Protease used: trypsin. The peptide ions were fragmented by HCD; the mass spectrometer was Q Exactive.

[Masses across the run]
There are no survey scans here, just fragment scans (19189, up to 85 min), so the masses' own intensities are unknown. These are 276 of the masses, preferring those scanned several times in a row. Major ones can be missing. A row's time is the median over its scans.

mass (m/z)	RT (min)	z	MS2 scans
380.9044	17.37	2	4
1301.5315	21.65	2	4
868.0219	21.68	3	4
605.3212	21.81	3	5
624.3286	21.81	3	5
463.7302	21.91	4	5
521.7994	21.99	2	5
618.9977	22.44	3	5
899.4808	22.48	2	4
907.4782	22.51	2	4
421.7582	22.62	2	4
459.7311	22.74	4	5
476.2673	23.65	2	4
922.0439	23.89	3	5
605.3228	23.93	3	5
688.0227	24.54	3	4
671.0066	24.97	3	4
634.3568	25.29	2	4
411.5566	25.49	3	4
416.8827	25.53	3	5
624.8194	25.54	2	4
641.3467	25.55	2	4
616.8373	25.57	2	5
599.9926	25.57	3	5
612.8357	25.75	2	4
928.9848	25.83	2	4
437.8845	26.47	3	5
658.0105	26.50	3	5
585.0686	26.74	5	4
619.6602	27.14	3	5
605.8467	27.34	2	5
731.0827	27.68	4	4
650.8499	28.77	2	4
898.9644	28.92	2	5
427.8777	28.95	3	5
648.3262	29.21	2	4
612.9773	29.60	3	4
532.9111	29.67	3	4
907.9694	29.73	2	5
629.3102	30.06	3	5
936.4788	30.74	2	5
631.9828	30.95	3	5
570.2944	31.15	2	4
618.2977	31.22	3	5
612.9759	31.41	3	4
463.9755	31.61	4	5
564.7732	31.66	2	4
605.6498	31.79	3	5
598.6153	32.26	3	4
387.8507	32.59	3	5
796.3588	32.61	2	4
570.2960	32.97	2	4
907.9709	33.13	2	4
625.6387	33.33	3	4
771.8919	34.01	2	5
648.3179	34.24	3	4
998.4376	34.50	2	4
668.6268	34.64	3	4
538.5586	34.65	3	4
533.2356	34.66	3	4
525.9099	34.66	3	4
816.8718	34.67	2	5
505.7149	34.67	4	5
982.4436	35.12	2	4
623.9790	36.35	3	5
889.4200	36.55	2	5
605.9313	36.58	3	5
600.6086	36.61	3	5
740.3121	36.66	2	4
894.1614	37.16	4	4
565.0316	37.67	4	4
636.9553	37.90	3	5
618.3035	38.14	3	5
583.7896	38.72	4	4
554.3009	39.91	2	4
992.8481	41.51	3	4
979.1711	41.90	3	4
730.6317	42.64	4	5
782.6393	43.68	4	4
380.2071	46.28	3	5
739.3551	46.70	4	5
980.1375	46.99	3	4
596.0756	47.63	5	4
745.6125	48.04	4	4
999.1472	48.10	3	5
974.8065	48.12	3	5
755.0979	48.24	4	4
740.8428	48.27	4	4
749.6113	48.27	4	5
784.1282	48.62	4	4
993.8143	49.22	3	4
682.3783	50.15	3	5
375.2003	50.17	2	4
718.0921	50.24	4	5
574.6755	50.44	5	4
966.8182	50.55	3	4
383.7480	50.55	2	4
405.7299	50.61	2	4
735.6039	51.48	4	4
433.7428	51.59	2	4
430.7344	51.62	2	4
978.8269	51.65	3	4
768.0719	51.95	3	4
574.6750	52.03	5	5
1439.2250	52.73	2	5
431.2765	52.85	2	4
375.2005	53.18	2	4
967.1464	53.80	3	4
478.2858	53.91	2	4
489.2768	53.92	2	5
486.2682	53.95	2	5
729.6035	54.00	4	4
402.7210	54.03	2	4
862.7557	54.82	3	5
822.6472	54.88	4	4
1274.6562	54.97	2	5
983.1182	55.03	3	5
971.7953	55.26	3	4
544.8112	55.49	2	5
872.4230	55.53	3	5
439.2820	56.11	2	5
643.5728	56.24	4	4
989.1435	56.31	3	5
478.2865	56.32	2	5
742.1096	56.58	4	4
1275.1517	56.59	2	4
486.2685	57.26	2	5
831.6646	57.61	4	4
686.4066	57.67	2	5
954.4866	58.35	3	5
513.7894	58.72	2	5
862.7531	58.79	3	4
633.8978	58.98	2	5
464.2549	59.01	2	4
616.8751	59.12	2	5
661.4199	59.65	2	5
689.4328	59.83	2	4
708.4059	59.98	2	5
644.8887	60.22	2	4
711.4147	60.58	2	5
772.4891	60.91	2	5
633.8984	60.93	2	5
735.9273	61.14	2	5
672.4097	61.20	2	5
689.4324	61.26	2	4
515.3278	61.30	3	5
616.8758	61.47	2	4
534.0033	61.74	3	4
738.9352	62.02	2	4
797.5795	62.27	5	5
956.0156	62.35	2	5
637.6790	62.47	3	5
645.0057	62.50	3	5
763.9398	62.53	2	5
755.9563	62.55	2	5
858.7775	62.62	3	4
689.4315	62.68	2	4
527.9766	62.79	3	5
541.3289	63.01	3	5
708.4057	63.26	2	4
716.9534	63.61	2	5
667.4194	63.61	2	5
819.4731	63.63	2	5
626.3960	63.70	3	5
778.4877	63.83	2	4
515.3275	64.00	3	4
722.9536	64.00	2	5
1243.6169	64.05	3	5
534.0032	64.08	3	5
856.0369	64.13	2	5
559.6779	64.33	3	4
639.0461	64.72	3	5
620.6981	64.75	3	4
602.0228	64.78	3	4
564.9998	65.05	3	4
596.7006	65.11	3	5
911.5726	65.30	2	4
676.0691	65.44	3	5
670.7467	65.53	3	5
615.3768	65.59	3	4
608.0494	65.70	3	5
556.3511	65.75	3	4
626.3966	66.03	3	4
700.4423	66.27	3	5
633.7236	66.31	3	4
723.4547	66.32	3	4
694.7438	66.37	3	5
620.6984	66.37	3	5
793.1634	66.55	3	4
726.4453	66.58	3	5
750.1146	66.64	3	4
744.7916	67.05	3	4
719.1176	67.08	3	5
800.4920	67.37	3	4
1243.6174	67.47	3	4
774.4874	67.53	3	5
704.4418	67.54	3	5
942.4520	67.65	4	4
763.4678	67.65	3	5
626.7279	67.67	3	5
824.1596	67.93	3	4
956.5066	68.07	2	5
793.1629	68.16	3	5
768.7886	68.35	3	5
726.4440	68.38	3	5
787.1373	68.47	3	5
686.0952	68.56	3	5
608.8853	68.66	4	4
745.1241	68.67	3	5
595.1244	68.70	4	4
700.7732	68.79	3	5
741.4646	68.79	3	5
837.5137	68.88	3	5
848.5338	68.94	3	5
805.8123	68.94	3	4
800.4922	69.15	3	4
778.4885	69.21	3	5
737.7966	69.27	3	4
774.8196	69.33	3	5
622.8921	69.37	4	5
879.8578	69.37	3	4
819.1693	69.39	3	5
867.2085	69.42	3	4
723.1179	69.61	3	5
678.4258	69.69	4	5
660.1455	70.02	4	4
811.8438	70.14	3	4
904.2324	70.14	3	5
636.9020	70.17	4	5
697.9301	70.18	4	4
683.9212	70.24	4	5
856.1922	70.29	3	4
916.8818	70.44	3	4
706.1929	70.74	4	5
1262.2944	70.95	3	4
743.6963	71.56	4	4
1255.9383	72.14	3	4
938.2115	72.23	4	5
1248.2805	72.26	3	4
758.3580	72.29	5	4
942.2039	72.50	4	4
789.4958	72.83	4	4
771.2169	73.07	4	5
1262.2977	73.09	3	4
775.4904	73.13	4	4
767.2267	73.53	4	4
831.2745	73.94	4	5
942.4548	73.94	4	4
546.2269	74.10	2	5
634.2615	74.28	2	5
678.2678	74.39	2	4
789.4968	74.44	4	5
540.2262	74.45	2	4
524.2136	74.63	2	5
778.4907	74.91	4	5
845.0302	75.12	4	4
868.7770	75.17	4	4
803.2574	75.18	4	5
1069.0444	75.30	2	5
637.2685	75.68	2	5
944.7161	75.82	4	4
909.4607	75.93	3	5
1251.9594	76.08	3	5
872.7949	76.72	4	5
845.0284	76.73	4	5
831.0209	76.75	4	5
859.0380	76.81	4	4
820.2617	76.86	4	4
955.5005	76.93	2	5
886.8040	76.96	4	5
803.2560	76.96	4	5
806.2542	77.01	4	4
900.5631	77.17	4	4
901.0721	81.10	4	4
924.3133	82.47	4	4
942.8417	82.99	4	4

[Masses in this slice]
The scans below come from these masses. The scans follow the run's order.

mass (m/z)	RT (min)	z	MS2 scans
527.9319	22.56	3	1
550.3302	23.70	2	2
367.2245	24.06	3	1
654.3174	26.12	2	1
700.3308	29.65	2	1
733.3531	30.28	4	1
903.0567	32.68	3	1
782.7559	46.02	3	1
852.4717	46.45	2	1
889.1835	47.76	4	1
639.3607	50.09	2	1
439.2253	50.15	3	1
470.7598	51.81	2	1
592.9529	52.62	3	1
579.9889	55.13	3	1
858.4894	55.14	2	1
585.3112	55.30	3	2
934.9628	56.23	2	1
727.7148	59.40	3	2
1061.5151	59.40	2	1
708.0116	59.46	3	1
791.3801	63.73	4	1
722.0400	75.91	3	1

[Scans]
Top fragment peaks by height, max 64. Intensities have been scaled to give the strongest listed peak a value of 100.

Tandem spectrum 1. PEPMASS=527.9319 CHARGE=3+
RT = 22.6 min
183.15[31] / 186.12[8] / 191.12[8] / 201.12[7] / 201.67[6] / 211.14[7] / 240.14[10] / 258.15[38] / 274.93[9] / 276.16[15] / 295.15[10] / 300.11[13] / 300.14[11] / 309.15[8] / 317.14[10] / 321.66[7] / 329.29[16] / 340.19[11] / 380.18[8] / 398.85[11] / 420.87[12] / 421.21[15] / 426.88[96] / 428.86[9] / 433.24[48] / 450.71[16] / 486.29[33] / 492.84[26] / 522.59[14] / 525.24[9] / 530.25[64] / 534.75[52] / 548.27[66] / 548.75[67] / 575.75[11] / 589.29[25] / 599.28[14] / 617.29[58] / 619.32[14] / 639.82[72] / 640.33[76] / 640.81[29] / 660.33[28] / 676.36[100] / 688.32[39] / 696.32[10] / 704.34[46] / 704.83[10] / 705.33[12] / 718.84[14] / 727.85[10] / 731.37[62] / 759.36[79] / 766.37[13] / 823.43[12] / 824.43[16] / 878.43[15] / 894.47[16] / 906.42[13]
Hits: none found

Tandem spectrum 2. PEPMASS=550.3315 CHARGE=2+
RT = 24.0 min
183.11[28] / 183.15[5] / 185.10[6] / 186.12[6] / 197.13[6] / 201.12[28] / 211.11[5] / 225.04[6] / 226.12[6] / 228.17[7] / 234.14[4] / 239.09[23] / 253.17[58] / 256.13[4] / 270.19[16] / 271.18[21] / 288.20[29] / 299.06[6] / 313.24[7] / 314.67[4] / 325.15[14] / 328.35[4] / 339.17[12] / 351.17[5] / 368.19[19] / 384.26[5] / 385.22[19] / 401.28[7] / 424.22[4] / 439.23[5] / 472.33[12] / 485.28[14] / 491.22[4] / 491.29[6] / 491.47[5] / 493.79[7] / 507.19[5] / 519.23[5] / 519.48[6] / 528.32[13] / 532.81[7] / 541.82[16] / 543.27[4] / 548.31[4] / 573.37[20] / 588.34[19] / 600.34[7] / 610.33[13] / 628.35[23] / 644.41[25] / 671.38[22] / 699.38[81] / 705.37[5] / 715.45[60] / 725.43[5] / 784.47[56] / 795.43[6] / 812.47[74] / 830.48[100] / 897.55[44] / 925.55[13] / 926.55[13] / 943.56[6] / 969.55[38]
Hits: {"RLTGAEALLR": "fairly confident, 95%"}
Peaks accounted for: [(830.48, "y8"), (699.38, "b7"), (812.47, "b8"), (253.17, "b2-NH3"), (784.47, "a8"), (897.55, "a9"), (288.20, "y2"), (628.35, "b6"), (271.18, "y2-NH3"), (270.19, "b2"), (541.82, "p-NH3++"), (926.55, "b9 iso1"), (925.55, "b9"), (610.33, "b6-H2O"), (472.33, "y4"), (401.28, "y3"), (795.43, "b8-NH3"), (943.56, "y9"), (384.26, "y3-NH3"), (314.67, "b6++")]

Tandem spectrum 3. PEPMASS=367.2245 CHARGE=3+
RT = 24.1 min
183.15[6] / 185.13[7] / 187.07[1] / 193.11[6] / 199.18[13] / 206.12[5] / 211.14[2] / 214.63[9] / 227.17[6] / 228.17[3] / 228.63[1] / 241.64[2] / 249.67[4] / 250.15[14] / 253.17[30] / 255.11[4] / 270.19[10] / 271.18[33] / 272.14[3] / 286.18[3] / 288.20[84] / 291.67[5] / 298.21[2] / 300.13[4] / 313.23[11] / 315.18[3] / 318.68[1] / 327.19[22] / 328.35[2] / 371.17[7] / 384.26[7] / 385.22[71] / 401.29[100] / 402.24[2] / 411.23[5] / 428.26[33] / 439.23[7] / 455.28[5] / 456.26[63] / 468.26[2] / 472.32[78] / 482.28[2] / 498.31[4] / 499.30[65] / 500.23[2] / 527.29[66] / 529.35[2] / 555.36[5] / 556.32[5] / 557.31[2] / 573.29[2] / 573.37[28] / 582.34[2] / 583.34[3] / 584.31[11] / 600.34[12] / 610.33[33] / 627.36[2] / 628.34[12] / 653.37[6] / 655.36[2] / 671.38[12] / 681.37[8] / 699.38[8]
The same neutral mass as scan 2, at another charge and at about the same time. Shared peaks include that scan's b2, b6, b7, y2, y3 and y4.
Hits: {"RLTGAEALLR": "confident, 99%"}
Peaks accounted for: [(401.29, "y3"), (288.20, "y2"), (472.32, "y4"), (499.30, "b5"), (610.33, "b6-H2O"), (271.18, "y2-NH3"), (428.26, "b4"), (253.17, "b2-NH3"), (250.15, "b5++"), (199.18, "internal LL-CO"), (600.34, "a6"), (628.34, "b6"), (671.38, "a7"), (270.19, "b2"), (214.63, "b4++"), (699.38, "b7"), (681.37, "b7-H2O"), (384.26, "y3-NH3"), (185.13, "internal AL"), (227.17, "internal LL"), (206.12, "b4-NH3++"), (411.23, "b4-NH3"), (241.64, "b5-NH3++"), (482.28, "b5-NH3"), (298.21, "internal ALL")]

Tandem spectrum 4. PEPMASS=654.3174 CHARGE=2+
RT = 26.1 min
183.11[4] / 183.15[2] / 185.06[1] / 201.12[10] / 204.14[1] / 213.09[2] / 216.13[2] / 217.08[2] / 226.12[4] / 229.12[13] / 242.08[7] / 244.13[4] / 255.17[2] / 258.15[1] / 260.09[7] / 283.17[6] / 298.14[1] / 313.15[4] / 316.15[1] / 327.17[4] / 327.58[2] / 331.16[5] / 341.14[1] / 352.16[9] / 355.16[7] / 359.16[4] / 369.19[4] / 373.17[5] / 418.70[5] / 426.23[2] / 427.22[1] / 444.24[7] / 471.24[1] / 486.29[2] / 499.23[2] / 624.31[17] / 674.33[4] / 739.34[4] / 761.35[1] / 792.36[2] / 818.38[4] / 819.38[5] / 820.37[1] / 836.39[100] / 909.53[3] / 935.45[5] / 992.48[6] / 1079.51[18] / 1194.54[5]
Hits: {"LDSGVPDRFTGSG": "confident, 99%"}
Peaks accounted for: [(836.39, "y8"), (1079.51, "y11"), (624.31, "y6"), (229.12, "b2"), (201.12, "a2"), (260.09, "internal DSG"), (355.16, "b4-H2O"), (242.08, "internal DSG-H2O"), (992.48, "y10"), (1194.54, "y12"), (418.70, "y8++"), (935.45, "y9"), (373.17, "b4"), (818.38, "y8-H2O"), (359.16, "internal DSGV"), (739.34, "y7"), (369.19, "internal PDR"), (244.13, "internal SGV"), (226.12, "internal SGV-H2O"), (674.33, "internal PDRFTG"), (213.09, "internal PD"), (316.15, "b3"), (298.14, "b3-H2O")]

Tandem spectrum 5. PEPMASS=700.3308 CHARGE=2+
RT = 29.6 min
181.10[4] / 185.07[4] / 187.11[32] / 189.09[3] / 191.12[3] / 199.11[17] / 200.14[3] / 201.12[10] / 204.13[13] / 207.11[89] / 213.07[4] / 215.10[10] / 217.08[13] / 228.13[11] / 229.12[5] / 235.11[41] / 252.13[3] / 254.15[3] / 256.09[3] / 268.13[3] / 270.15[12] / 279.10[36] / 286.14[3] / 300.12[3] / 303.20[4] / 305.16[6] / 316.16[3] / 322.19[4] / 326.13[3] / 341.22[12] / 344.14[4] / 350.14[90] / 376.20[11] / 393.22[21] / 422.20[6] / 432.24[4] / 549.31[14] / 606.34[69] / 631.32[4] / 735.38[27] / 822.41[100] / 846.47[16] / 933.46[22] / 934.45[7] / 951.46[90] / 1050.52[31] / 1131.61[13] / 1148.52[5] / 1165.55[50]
Hits: {"AYDVESEGGVAFR": "confident, 99%"}
Peaks accounted for: [(822.41, "y8"), (951.46, "y9"), (350.14, "b3"), (207.11, "a2"), (606.34, "y6"), (1165.55, "y11"), (235.11, "b2"), (279.10, "internal YD"), (187.11, "internal DV-CO"), (1050.52, "y10"), (735.38, "y7"), (393.22, "y3"), (549.31, "y5"), (217.08, "internal ES"), (376.20, "y3-NH3"), (228.13, "internal GVA"), (215.10, "internal DV"), (201.12, "internal VE-CO"), (305.16, "y2-NH3"), (1148.52, "y11-NH3"), (229.12, "internal VE"), (344.14, "internal DVE"), (322.19, "y2"), (326.13, "internal DVE-H2O"), (189.09, "internal ES-CO")]
Probably co-isolated: TPAPTSPAFVEVGK (2+, m/z 700.88): b2 199.11, y2 204.13, b3 270.15, y3 303.20, y4 432.24, y8 846.47, y11 1131.61

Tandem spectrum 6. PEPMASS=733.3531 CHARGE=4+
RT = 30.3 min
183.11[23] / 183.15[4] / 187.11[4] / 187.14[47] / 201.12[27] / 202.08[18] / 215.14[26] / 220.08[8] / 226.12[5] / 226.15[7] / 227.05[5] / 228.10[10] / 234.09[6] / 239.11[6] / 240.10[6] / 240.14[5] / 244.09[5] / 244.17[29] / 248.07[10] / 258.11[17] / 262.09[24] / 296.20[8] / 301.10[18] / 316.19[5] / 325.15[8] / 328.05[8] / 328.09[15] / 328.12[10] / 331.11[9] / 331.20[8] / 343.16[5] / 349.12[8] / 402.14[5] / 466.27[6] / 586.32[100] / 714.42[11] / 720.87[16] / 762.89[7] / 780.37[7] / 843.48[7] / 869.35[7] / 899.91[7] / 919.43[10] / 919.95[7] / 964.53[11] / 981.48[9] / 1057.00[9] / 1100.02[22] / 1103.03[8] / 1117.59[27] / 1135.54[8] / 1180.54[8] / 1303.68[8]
Hits: {"VTITC(cam)SASSSVSYM(ox)HWFQQKPGTSPK": "fairly confident, 90%"}
Peaks accounted for: [(586.32, "y6"), (244.17, "y2"), (1117.59, "y10"), (201.12, "b2"), (183.11, "b2-H2O"), (720.87, "y12++"), (714.42, "y7"), (919.43, "y15++"), (331.11, "internal TC(cam)S-H2O"), (1303.68, "y11"), (296.20, "b3-H2O"), (349.12, "internal TC(cam)S"), (331.20, "y3"), (1180.54, "b12"), (226.15, "y2-H2O"), (316.19, "internal TIT"), (343.16, "internal PGTS")]

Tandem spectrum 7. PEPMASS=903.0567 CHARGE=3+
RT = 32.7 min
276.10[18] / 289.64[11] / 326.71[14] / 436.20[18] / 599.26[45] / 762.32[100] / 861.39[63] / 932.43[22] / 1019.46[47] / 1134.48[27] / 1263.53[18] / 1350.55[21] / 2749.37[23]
Hits: {"SSSTAYM(ox)QLSSPTSEDSAVYYC(cam)TR": "fairly confident, 90%"}
Peaks accounted for: [(762.32, "y5"), (861.39, "y6"), (1019.46, "y8"), (599.26, "y4"), (1134.48, "y9"), (932.43, "y7"), (1350.55, "y11"), (436.20, "y3"), (276.10, "internal M(ox)Q"), (1263.53, "y10")]

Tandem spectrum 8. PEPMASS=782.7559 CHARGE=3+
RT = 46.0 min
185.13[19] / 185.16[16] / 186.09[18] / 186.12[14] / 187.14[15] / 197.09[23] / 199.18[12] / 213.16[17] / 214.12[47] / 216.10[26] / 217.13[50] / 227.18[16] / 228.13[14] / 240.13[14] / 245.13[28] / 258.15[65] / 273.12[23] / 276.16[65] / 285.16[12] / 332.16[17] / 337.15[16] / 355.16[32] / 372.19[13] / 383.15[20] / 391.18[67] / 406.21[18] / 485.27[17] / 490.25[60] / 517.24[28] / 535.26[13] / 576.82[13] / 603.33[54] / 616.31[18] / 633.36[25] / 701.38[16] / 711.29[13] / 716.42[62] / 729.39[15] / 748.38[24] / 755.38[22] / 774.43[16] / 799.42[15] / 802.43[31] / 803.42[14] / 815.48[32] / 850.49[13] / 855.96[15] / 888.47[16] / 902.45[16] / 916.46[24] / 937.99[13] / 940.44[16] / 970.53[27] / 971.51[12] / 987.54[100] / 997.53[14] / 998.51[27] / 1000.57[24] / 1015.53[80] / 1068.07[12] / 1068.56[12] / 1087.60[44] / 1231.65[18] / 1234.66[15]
Hits: {"VNTNYRPGLPFSGQVLLVDEK": "confident, 99%"}
Peaks accounted for: [(987.54, "a9"), (1015.53, "b9"), (391.18, "y3"), (258.15, "y2-H2O"), (276.16, "y2"), (716.42, "y6"), (490.25, "y4"), (603.33, "y5"), (217.13, "internal PF-CO"), (214.12, "b2"), (1087.60, "y10"), (815.48, "y7"), (517.24, "internal PFSGQ"), (245.13, "internal PF"), (998.51, "b9-NH3"), (216.10, "internal NT"), (748.38, "b6"), (1000.57, "y9"), (273.12, "internal SGQ"), (197.09, "b2-NH3"), (186.09, "internal GQ"), (616.31, "internal PFSGQV"), (213.16, "internal VL"), (332.16, "internal PFS"), (227.18, "internal LL"), (902.45, "b8"), (185.16, "internal VL-CO"), (1234.66, "y11"), (997.53, "b9-H2O"), (228.13, "internal QV"), (186.12, "a2"), (372.19, "internal SGQV"), (535.26, "internal TNYR"), (199.18, "internal LL-CO"), (285.16, "internal GQV")]

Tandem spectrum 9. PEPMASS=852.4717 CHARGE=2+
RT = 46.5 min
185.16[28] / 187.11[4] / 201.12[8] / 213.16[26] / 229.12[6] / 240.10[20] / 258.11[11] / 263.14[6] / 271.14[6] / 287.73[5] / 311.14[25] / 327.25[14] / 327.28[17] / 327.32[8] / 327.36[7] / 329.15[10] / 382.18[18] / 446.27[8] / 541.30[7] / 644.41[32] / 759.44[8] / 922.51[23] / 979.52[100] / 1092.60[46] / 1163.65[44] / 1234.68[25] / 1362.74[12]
Hits: {"LVEQAALGYDVVATVR": "confident, 99%"}
Peaks accounted for: [(979.52, "y9"), (1092.60, "y10"), (1163.65, "y11"), (644.41, "y6"), (185.16, "a2"), (213.16, "b2"), (1234.68, "y12"), (311.14, "internal EQA-H2O"), (922.51, "y8"), (240.10, "internal EQ-H2O"), (1362.74, "y13"), (258.11, "internal EQ"), (329.15, "internal EQA"), (446.27, "y4"), (759.44, "y7"), (201.12, "internal TV"), (541.30, "b5"), (229.12, "internal VE"), (271.14, "internal QAA")]

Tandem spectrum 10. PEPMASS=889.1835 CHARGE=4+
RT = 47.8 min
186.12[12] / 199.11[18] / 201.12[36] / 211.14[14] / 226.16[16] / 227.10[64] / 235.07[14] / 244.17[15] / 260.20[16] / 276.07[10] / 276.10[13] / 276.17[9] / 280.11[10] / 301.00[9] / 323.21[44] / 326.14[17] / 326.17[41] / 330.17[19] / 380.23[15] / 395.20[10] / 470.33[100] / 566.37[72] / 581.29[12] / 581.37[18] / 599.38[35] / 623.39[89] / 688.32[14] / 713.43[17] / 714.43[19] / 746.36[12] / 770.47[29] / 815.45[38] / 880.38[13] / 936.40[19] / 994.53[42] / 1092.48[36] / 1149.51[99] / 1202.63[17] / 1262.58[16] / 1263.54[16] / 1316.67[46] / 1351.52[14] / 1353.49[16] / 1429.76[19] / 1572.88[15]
Hits: {"ISM(ox)QC(cam)FDFTDSKGEPLHIINSSNVTDEPLLK isolated at M+2": "fairly confident, 85%", "something else": "doubtful, 15%"}
Peaks accounted for: [(470.33, "y4"), (1316.67, "y12"), (815.45, "y7"), (201.12, "b2"), (599.38, "y5"), (1429.76, "y13"), (581.37, "y5-H2O"), (1202.63, "y11"), (1262.58, "b22++"), (260.20, "y2"), (880.38, "b15++")]

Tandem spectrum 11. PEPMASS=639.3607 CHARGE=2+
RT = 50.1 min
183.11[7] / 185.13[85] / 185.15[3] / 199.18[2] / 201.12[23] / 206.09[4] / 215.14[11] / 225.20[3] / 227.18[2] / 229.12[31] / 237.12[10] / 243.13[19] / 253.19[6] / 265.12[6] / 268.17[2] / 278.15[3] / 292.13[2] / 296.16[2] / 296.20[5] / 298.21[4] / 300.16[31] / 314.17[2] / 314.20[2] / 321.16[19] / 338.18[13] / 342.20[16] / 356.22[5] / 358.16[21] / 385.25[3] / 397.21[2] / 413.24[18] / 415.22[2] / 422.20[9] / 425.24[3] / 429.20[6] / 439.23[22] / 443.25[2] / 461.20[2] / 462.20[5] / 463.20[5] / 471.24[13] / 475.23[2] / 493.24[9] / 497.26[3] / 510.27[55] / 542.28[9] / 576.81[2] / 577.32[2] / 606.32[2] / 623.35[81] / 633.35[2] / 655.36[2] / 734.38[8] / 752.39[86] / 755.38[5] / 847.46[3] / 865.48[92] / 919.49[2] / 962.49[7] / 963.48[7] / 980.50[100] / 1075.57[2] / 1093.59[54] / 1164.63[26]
Hits: {"LALDLEIATYR": "fairly confident, 90%", "LALDIEIATYR": "doubtful, 5%"}
Leucine and isoleucine cannot be told apart here.
Peaks accounted for (top candidate): [(980.50, "y8"), (865.48, "y7"), (752.39, "y6"), (185.13, "b2"), (623.35, "y5"), (510.27, "y4"), (1093.59, "y9"), (229.12, "internal LD"), (300.16, "internal ALD"), (1164.63, "y10"), (201.12, "internal LD-CO"), (439.23, "y3"), (358.16, "internal DLE"), (243.13, "internal LE"), (321.16, "y2-NH3"), (413.24, "b4"), (342.20, "internal LDL"), (471.24, "internal LDLE"), (338.18, "y2"), (215.14, "internal LE-CO"), (237.12, "internal TY-CO"), (422.20, "y3-NH3"), (493.24, "y4-NH3"), (734.38, "y6-H2O"), (963.48, "y8-NH3"), (962.49, "y8-H2O"), (265.12, "internal TY"), (356.22, "internal LEI"), (298.21, "b3"), (385.25, "a4"), (847.46, "y7-H2O"), (1075.57, "y9-H2O"), (296.16, "internal EIA-H2O"), (655.36, "b6"), (415.22, "internal EIAT"), (314.17, "internal EIA"), (606.32, "y5-NH3")]

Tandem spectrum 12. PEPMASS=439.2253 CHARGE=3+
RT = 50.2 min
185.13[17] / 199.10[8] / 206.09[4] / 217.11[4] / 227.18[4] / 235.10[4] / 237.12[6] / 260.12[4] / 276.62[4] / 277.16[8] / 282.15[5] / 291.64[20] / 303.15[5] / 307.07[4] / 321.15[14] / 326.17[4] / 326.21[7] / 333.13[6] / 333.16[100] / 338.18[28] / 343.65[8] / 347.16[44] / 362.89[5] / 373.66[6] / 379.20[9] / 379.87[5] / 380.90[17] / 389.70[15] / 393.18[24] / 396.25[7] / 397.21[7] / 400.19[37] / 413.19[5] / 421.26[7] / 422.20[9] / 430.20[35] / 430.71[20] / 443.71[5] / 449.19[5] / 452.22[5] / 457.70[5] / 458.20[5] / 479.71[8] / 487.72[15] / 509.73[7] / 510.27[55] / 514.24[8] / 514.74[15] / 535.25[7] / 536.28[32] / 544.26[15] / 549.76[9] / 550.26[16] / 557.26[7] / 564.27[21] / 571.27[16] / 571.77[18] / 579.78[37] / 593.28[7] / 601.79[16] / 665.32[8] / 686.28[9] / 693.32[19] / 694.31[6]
Compared with scan 11, the neutral mass is about 37.95 Da heavier. Shared peaks include that scan's b2, y2 and y4. Moved by the same mass: scan 11's b6 to 693.32.
Hits: {"LALDLEIATYR with a calcium ion in place of two protons (+37.947 Da); the site is not settled": "leaning, 75%", "LALDIEIATYR, carrying a calcium ion in place of two protons (+37.947 Da) at an undetermined site": "doubtful, 15%"}
Leucine and isoleucine cannot be told apart here.
Peaks accounted for (top candidate): [(510.27, "y4"), (536.28, "a5"), (338.18, "y2"), (564.27, "b5"), (693.32, "b6"), (185.13, "b2"), (601.79, "y10++"), (321.15, "y2-NH3"), (422.20, "y3-NH3"), (665.32, "a6"), (509.73, "y8++"), (557.26, "y9-H2O++")]

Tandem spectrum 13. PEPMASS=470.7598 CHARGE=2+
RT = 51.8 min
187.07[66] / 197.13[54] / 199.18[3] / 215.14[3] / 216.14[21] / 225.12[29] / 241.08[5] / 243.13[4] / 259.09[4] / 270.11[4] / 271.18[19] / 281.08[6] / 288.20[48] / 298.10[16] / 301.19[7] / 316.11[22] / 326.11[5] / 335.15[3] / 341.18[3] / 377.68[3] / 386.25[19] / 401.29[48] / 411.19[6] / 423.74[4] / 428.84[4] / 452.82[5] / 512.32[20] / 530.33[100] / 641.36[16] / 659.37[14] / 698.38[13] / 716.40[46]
Hits: {"(pyro)-QLGEELLR": "confident, 99%"}
Peaks accounted for: [(530.33, "y4"), (187.07, "internal GE"), (197.13, "a2"), (288.20, "y2"), (401.29, "y3"), (716.40, "y6"), (225.12, "b2"), (316.11, "internal GEE"), (512.32, "y4-H2O"), (271.18, "y2-NH3"), (641.36, "y5-H2O"), (298.10, "internal GEE-H2O"), (659.37, "y5"), (698.38, "y6-H2O"), (411.19, "b4"), (241.08, "internal EE-H2O"), (259.09, "internal EE"), (243.13, "internal EL"), (215.14, "internal EL-CO")]

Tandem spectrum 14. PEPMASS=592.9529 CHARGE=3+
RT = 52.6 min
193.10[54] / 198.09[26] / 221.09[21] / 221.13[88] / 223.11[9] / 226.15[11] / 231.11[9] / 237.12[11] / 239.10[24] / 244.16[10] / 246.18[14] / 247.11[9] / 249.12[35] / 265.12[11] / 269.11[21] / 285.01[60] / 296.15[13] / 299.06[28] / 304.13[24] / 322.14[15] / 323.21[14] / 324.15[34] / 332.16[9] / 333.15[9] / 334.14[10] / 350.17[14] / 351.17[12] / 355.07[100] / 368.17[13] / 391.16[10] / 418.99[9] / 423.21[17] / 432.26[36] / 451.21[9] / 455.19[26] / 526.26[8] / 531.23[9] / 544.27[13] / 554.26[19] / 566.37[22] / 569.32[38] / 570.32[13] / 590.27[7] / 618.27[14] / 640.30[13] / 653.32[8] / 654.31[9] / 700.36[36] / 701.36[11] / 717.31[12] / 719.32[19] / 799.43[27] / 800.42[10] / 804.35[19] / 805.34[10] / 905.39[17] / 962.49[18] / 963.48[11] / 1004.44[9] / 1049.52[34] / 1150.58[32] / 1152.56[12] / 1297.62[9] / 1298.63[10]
Hits: {"ASGYTFTSYVMHWVK": "confident, 99%"}
Peaks accounted for: [(569.32, "y4"), (432.26, "y3"), (700.36, "y5"), (1049.52, "y8"), (1150.58, "y9"), (799.43, "y6"), (198.09, "b3-H2O"), (455.19, "internal MHW"), (304.13, "internal GYT-H2O"), (554.26, "internal VMHW"), (962.49, "y7"), (423.21, "internal HWV"), (322.14, "internal GYT"), (350.17, "internal TFT"), (246.18, "y2"), (1298.63, "y10 iso1"), (1297.62, "y10"), (332.16, "internal TFT-H2O")]

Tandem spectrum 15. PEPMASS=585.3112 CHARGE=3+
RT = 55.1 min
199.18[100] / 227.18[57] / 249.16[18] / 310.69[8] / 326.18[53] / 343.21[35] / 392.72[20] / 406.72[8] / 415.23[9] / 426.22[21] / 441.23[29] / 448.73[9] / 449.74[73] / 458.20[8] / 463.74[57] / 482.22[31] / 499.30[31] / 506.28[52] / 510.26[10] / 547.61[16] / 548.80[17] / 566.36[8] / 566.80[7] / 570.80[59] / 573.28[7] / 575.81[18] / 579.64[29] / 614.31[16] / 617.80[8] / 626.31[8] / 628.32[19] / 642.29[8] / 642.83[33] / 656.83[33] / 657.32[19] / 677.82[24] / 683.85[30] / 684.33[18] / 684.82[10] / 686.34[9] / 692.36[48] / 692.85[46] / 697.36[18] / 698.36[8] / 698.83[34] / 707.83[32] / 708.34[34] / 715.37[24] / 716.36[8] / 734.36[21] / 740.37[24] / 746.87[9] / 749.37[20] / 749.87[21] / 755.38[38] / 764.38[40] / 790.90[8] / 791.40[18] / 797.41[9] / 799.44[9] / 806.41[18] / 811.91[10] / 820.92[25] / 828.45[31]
Hits: unidentified

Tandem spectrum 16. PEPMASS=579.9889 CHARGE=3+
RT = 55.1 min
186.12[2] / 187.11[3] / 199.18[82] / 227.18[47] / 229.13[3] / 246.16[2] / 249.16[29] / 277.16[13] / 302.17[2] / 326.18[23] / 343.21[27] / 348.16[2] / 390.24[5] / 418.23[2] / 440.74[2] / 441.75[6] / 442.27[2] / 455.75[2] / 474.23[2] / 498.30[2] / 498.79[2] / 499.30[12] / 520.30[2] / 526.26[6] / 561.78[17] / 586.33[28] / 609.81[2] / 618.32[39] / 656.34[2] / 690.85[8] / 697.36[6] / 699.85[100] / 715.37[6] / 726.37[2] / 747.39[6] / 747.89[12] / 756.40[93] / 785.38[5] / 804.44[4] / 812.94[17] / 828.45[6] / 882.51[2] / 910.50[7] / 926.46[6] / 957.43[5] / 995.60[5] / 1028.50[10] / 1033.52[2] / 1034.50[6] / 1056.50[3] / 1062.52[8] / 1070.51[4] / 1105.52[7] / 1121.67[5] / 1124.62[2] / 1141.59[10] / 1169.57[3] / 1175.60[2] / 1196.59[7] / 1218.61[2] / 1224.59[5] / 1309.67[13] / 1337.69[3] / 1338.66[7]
Hits: not identified

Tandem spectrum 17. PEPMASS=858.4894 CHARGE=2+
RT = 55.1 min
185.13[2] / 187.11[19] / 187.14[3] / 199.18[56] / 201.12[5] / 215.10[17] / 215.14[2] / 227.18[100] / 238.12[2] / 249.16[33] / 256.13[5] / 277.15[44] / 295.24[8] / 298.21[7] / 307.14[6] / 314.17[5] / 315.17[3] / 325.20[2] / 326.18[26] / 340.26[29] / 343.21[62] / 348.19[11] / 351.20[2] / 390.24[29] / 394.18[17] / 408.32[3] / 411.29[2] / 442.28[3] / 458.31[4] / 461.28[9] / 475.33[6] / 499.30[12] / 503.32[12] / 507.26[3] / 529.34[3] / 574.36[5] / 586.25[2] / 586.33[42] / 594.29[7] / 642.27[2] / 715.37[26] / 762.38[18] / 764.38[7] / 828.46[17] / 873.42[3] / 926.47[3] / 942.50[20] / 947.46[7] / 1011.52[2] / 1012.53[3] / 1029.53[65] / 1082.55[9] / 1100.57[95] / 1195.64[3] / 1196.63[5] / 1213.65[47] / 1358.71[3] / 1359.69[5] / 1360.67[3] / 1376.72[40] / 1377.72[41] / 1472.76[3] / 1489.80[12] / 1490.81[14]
Hits: {"LLIYLASNLESGVPAR": "confident, 99%"}
Peaks accounted for: [(227.18, "b2"), (1100.57, "y11"), (1029.53, "y10"), (343.21, "y3"), (199.18, "a2"), (1213.65, "y12"), (277.15, "internal IY"), (586.33, "y6"), (1377.72, "y13 iso1"), (1376.72, "y13"), (249.16, "internal IY-CO"), (340.26, "b3"), (390.24, "internal LIY"), (715.37, "y7"), (326.18, "y3-NH3"), (942.50, "y9"), (828.46, "y8"), (1490.81, "y14 iso1"), (503.32, "b4"), (499.30, "y5"), (1489.80, "y14"), (348.19, "internal YLA"), (461.28, "internal IYLA"), (475.33, "a4"), (1359.69, "y13-NH3"), (1196.63, "y12-NH3"), (442.28, "y4"), (1195.64, "y12-H2O"), (1012.53, "y10-H2O iso1"), (315.17, "internal SNL"), (1358.71, "y13-H2O"), (185.13, "internal LA"), (325.20, "y3-H2O"), (1011.52, "y10-H2O")]

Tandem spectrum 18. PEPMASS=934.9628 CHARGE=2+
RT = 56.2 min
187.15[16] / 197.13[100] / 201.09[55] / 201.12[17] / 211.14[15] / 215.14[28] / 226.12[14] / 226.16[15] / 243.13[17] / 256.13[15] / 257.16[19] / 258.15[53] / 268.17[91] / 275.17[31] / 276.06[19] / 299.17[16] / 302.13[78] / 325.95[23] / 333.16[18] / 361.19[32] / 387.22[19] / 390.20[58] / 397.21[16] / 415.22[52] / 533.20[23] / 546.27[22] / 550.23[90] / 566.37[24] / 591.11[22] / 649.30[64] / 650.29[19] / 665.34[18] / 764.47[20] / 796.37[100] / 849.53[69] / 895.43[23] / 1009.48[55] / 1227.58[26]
Hits: {"ITAELNAFNVFVC(cam)DQK": "confident, 99%"}
Peaks accounted for: [(197.13, "b2-H2O"), (796.37, "y6"), (268.17, "b3-H2O"), (550.23, "y4"), (302.13, "internal TAE"), (649.30, "y5"), (390.20, "y3"), (1009.48, "y8"), (201.09, "internal AE"), (258.15, "y2-NH3"), (415.22, "b4"), (361.19, "internal FNV"), (275.17, "y2"), (215.14, "b2"), (1227.58, "y10"), (895.43, "y7"), (533.20, "y4-NH3"), (257.16, "y2-H2O"), (387.22, "a4"), (276.06, "internal C(cam)D"), (333.16, "internal NAF"), (243.13, "internal EL"), (187.15, "a2"), (299.17, "internal LNA"), (397.21, "b4-H2O")]

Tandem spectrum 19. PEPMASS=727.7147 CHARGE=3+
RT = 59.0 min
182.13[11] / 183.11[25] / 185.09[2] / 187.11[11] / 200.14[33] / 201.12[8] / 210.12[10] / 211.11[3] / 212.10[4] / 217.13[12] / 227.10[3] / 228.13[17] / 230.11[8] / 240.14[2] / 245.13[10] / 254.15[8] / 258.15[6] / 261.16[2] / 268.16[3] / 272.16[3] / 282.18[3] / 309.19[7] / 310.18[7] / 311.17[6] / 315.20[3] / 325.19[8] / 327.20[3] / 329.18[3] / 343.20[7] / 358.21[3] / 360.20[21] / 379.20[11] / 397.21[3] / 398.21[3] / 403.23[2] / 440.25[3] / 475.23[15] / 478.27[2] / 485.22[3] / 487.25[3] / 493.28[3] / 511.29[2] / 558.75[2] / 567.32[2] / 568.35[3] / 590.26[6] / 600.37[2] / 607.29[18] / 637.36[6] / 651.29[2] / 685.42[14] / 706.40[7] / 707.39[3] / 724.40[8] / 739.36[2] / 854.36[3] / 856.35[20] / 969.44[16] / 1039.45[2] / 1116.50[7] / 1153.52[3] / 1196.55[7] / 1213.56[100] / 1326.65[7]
Hits: {"QVVSVAASLIPFLEHDDANR": "confident, 99%"}
Peaks accounted for: [(1213.56, "y10"), (200.14, "a2"), (183.11, "internal SL-H2O"), (360.20, "y3"), (856.35, "y7"), (607.29, "y10++"), (228.13, "b2"), (969.44, "y8"), (475.23, "y4"), (217.13, "internal PF-CO"), (187.11, "internal VS"), (210.12, "b2-H2O"), (245.13, "internal PF"), (724.40, "b8-H2O"), (230.11, "internal AAS"), (201.12, "internal SL"), (254.15, "internal ASL-H2O"), (1196.55, "y10-NH3"), (309.19, "b3-H2O"), (343.20, "internal AASL"), (1326.65, "y11"), (1116.50, "y9"), (310.18, "b3-NH3"), (637.36, "b7-H2O"), (258.15, "internal SVA"), (590.26, "y5"), (212.10, "internal AAS-H2O"), (211.11, "b2-NH3"), (329.18, "internal SVAA"), (487.25, "internal PFLE"), (327.20, "b3"), (485.22, "y8++"), (272.16, "internal ASL"), (397.21, "b4-NH3"), (358.21, "internal IPF"), (558.75, "y9++"), (567.32, "b6-NH3"), (261.16, "internal FL"), (240.14, "internal SVA-H2O")]

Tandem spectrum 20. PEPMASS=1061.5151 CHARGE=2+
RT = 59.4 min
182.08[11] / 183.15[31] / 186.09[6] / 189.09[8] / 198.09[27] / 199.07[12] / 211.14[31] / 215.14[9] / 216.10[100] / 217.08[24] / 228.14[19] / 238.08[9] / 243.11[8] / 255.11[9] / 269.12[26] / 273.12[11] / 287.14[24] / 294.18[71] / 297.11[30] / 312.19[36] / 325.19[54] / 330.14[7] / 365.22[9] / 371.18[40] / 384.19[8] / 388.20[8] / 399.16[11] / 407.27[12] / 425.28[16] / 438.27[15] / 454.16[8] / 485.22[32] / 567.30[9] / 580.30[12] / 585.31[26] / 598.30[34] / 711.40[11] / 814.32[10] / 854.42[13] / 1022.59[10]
Hits: {"NTAPLTLC(cam)PLNIGSQGSTDY": "fairly confident, 90%"}
Peaks accounted for: [(216.10, "b2"), (294.18, "internal PLT-H2O"), (325.19, "internal PLN"), (371.18, "internal LC(cam)P"), (312.19, "internal PLT"), (485.22, "internal C(cam)PLN"), (297.11, "y2"), (198.09, "b2-H2O"), (269.12, "b3-H2O"), (585.31, "internal PLTLC(cam)"), (287.14, "b3"), (425.28, "internal PLTL"), (438.27, "internal PLNI"), (199.07, "b2-NH3"), (580.30, "b6-H2O"), (182.08, "y1"), (711.40, "b7"), (273.12, "internal GSQ"), (814.32, "y8"), (255.11, "internal GSQ-H2O"), (384.19, "b4"), (330.14, "internal GSQG")]

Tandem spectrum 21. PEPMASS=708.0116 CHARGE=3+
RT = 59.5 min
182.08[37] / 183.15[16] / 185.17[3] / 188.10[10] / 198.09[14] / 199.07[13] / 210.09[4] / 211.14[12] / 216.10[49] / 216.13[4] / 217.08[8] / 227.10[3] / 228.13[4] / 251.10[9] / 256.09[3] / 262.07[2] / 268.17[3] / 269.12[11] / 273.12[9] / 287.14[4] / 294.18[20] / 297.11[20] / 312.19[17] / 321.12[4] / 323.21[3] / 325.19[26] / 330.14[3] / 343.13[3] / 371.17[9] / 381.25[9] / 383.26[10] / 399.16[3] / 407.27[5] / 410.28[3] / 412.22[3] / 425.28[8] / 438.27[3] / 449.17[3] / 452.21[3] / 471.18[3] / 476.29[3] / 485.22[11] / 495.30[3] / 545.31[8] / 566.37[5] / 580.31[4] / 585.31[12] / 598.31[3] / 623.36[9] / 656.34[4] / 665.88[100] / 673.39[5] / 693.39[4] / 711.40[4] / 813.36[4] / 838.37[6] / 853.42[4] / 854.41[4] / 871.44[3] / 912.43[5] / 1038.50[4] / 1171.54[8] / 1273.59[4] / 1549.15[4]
The same neutral mass as scan 20, in a different charge state and at about the same time. The peaks in common include scan 20's b2, b3, b7, y1 and y2.
Hits: {"NTAPLTLC(cam)PLNIGSQGSTDY": "fairly confident, 90%"}
Peaks accounted for: [(216.10, "b2"), (182.08, "y1"), (325.19, "internal PLN"), (297.11, "y2"), (294.18, "internal PLT-H2O"), (312.19, "internal PLT"), (198.09, "b2-H2O"), (199.07, "b2-NH3"), (585.31, "internal PLTLC(cam)"), (485.22, "internal C(cam)PLN"), (269.12, "b3-H2O"), (188.10, "a2"), (371.17, "internal LC(cam)P"), (273.12, "internal GSQ"), (425.28, "internal PLTL"), (693.39, "b7-H2O"), (287.14, "b3"), (580.31, "b6-H2O"), (854.41, "b8-NH3"), (711.40, "b7"), (853.42, "b8-H2O"), (871.44, "b8"), (495.30, "internal PLNIG"), (330.14, "internal GSQG"), (438.27, "internal PLNI")]

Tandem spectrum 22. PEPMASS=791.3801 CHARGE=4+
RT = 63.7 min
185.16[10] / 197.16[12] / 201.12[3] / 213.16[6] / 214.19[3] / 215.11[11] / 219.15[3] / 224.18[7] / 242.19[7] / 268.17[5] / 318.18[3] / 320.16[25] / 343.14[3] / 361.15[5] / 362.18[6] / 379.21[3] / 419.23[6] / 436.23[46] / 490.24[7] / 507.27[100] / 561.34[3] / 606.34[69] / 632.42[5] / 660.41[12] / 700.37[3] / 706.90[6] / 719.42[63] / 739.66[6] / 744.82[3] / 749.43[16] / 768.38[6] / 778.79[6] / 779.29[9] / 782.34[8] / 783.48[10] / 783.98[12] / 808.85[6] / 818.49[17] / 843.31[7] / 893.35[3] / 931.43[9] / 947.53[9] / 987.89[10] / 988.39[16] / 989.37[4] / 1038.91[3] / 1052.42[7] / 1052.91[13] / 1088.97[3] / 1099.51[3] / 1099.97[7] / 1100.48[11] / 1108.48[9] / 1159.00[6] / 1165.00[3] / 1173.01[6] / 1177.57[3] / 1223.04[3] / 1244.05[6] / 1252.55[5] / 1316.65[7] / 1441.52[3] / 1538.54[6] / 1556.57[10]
Hits: {"KITAFVPNDGC(cam)LNFIEENDEVLVAGFGR + a calcium ion in place of two protons (+37.947 Da) (site open)": "tentative, 40%", "something else": "tentative, 60%"}
Peaks accounted for: [(507.27, "y5"), (606.34, "y6"), (719.42, "y7"), (436.23, "y4"), (320.16, "internal TAF"), (818.49, "y8"), (660.41, "b6"), (215.11, "y2-NH3"), (185.16, "internal VL-CO"), (1108.48, "b19++"), (947.53, "y9"), (224.18, "b2-H2O"), (490.24, "y5-NH3"), (242.19, "b2"), (1099.97, "b19-NH3++"), (362.18, "y3-NH3"), (213.16, "internal VL"), (419.23, "internal TAFV"), (1173.01, "b20++"), (318.18, "internal AFV"), (379.21, "y3"), (214.19, "a2"), (561.34, "b5")]

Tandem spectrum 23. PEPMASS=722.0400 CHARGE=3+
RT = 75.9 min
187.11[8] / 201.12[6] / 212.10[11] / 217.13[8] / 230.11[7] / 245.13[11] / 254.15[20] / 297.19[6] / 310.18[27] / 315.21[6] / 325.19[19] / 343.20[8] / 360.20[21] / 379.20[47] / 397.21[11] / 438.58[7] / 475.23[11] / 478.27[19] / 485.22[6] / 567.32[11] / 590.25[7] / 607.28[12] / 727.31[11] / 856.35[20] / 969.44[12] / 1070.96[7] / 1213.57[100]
Compared with scan 19, this peptide measures about 17.02 Da lighter. The peaks in common include that scan's y3, y4, y5, y7, y8, y8++, y10 and y10++. Shifted by that mass: scan 19's b3 to 310.18.
Hits: {"(pyro)-QVVSVAASLIPFLEHDDANR": "confident, 99%"}
Peaks accounted for: [(1213.57, "y10"), (379.20, "b4-H2O"), (310.18, "b3"), (360.20, "y3"), (856.35, "y7"), (478.27, "b5-H2O"), (607.28, "y10++"), (969.44, "y8"), (727.31, "y6"), (212.10, "internal AAS-H2O"), (567.32, "b6"), (397.21, "b4"), (475.23, "y4"), (245.13, "internal PF"), (343.20, "internal AASL"), (187.11, "internal VS"), (217.13, "internal PF-CO"), (230.11, "internal AAS"), (590.25, "y5"), (485.22, "y8++"), (201.12, "internal SL")]

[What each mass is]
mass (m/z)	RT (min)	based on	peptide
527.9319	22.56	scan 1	not assigned
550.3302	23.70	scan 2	RLTGAEALLR
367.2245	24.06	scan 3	RLTGAEALLR
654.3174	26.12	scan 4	LDSGVPDRFTGSG
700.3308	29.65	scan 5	AYDVESEGGVAFR
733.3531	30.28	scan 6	VTITC(cam)SASSSVSYM(ox)HWFQQKPGTSPK
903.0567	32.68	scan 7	SSSTAYM(ox)QLSSPTSEDSAVYYC(cam)TR
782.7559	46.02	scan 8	VNTNYRPGLPFSGQVLLVDEK
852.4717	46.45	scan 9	LVEQAALGYDVVATVR
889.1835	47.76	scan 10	ISM(ox)QC(cam)FDFTDSKGEPLHIINSSNVTDEPLLK isolated at M+2
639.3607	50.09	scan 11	LALDLEIATYR
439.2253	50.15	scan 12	LALDLEIATYR and a calcium ion in place of two protons (+37.947 Da), position not fixed by the fragments (I or L uncertain)
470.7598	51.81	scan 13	(pyro)-QLGEELLR
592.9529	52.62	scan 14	ASGYTFTSYVMHWVK
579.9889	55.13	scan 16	not assigned
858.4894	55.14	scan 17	LLIYLASNLESGVPAR
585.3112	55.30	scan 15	not assigned
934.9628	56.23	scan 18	ITAELNAFNVFVC(cam)DQK
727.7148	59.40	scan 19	QVVSVAASLIPFLEHDDANR
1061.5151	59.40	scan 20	NTAPLTLC(cam)PLNIGSQGSTDY
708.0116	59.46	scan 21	NTAPLTLC(cam)PLNIGSQGSTDY
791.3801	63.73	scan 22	KITAFVPNDGC(cam)LNFIEENDEVLVAGFGR, carrying a calcium ion in place of two protons (+37.947 Da) at an undetermined site (only a guess)
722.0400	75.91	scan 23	(pyro)-QVVSVAASLIPFLEHDDANR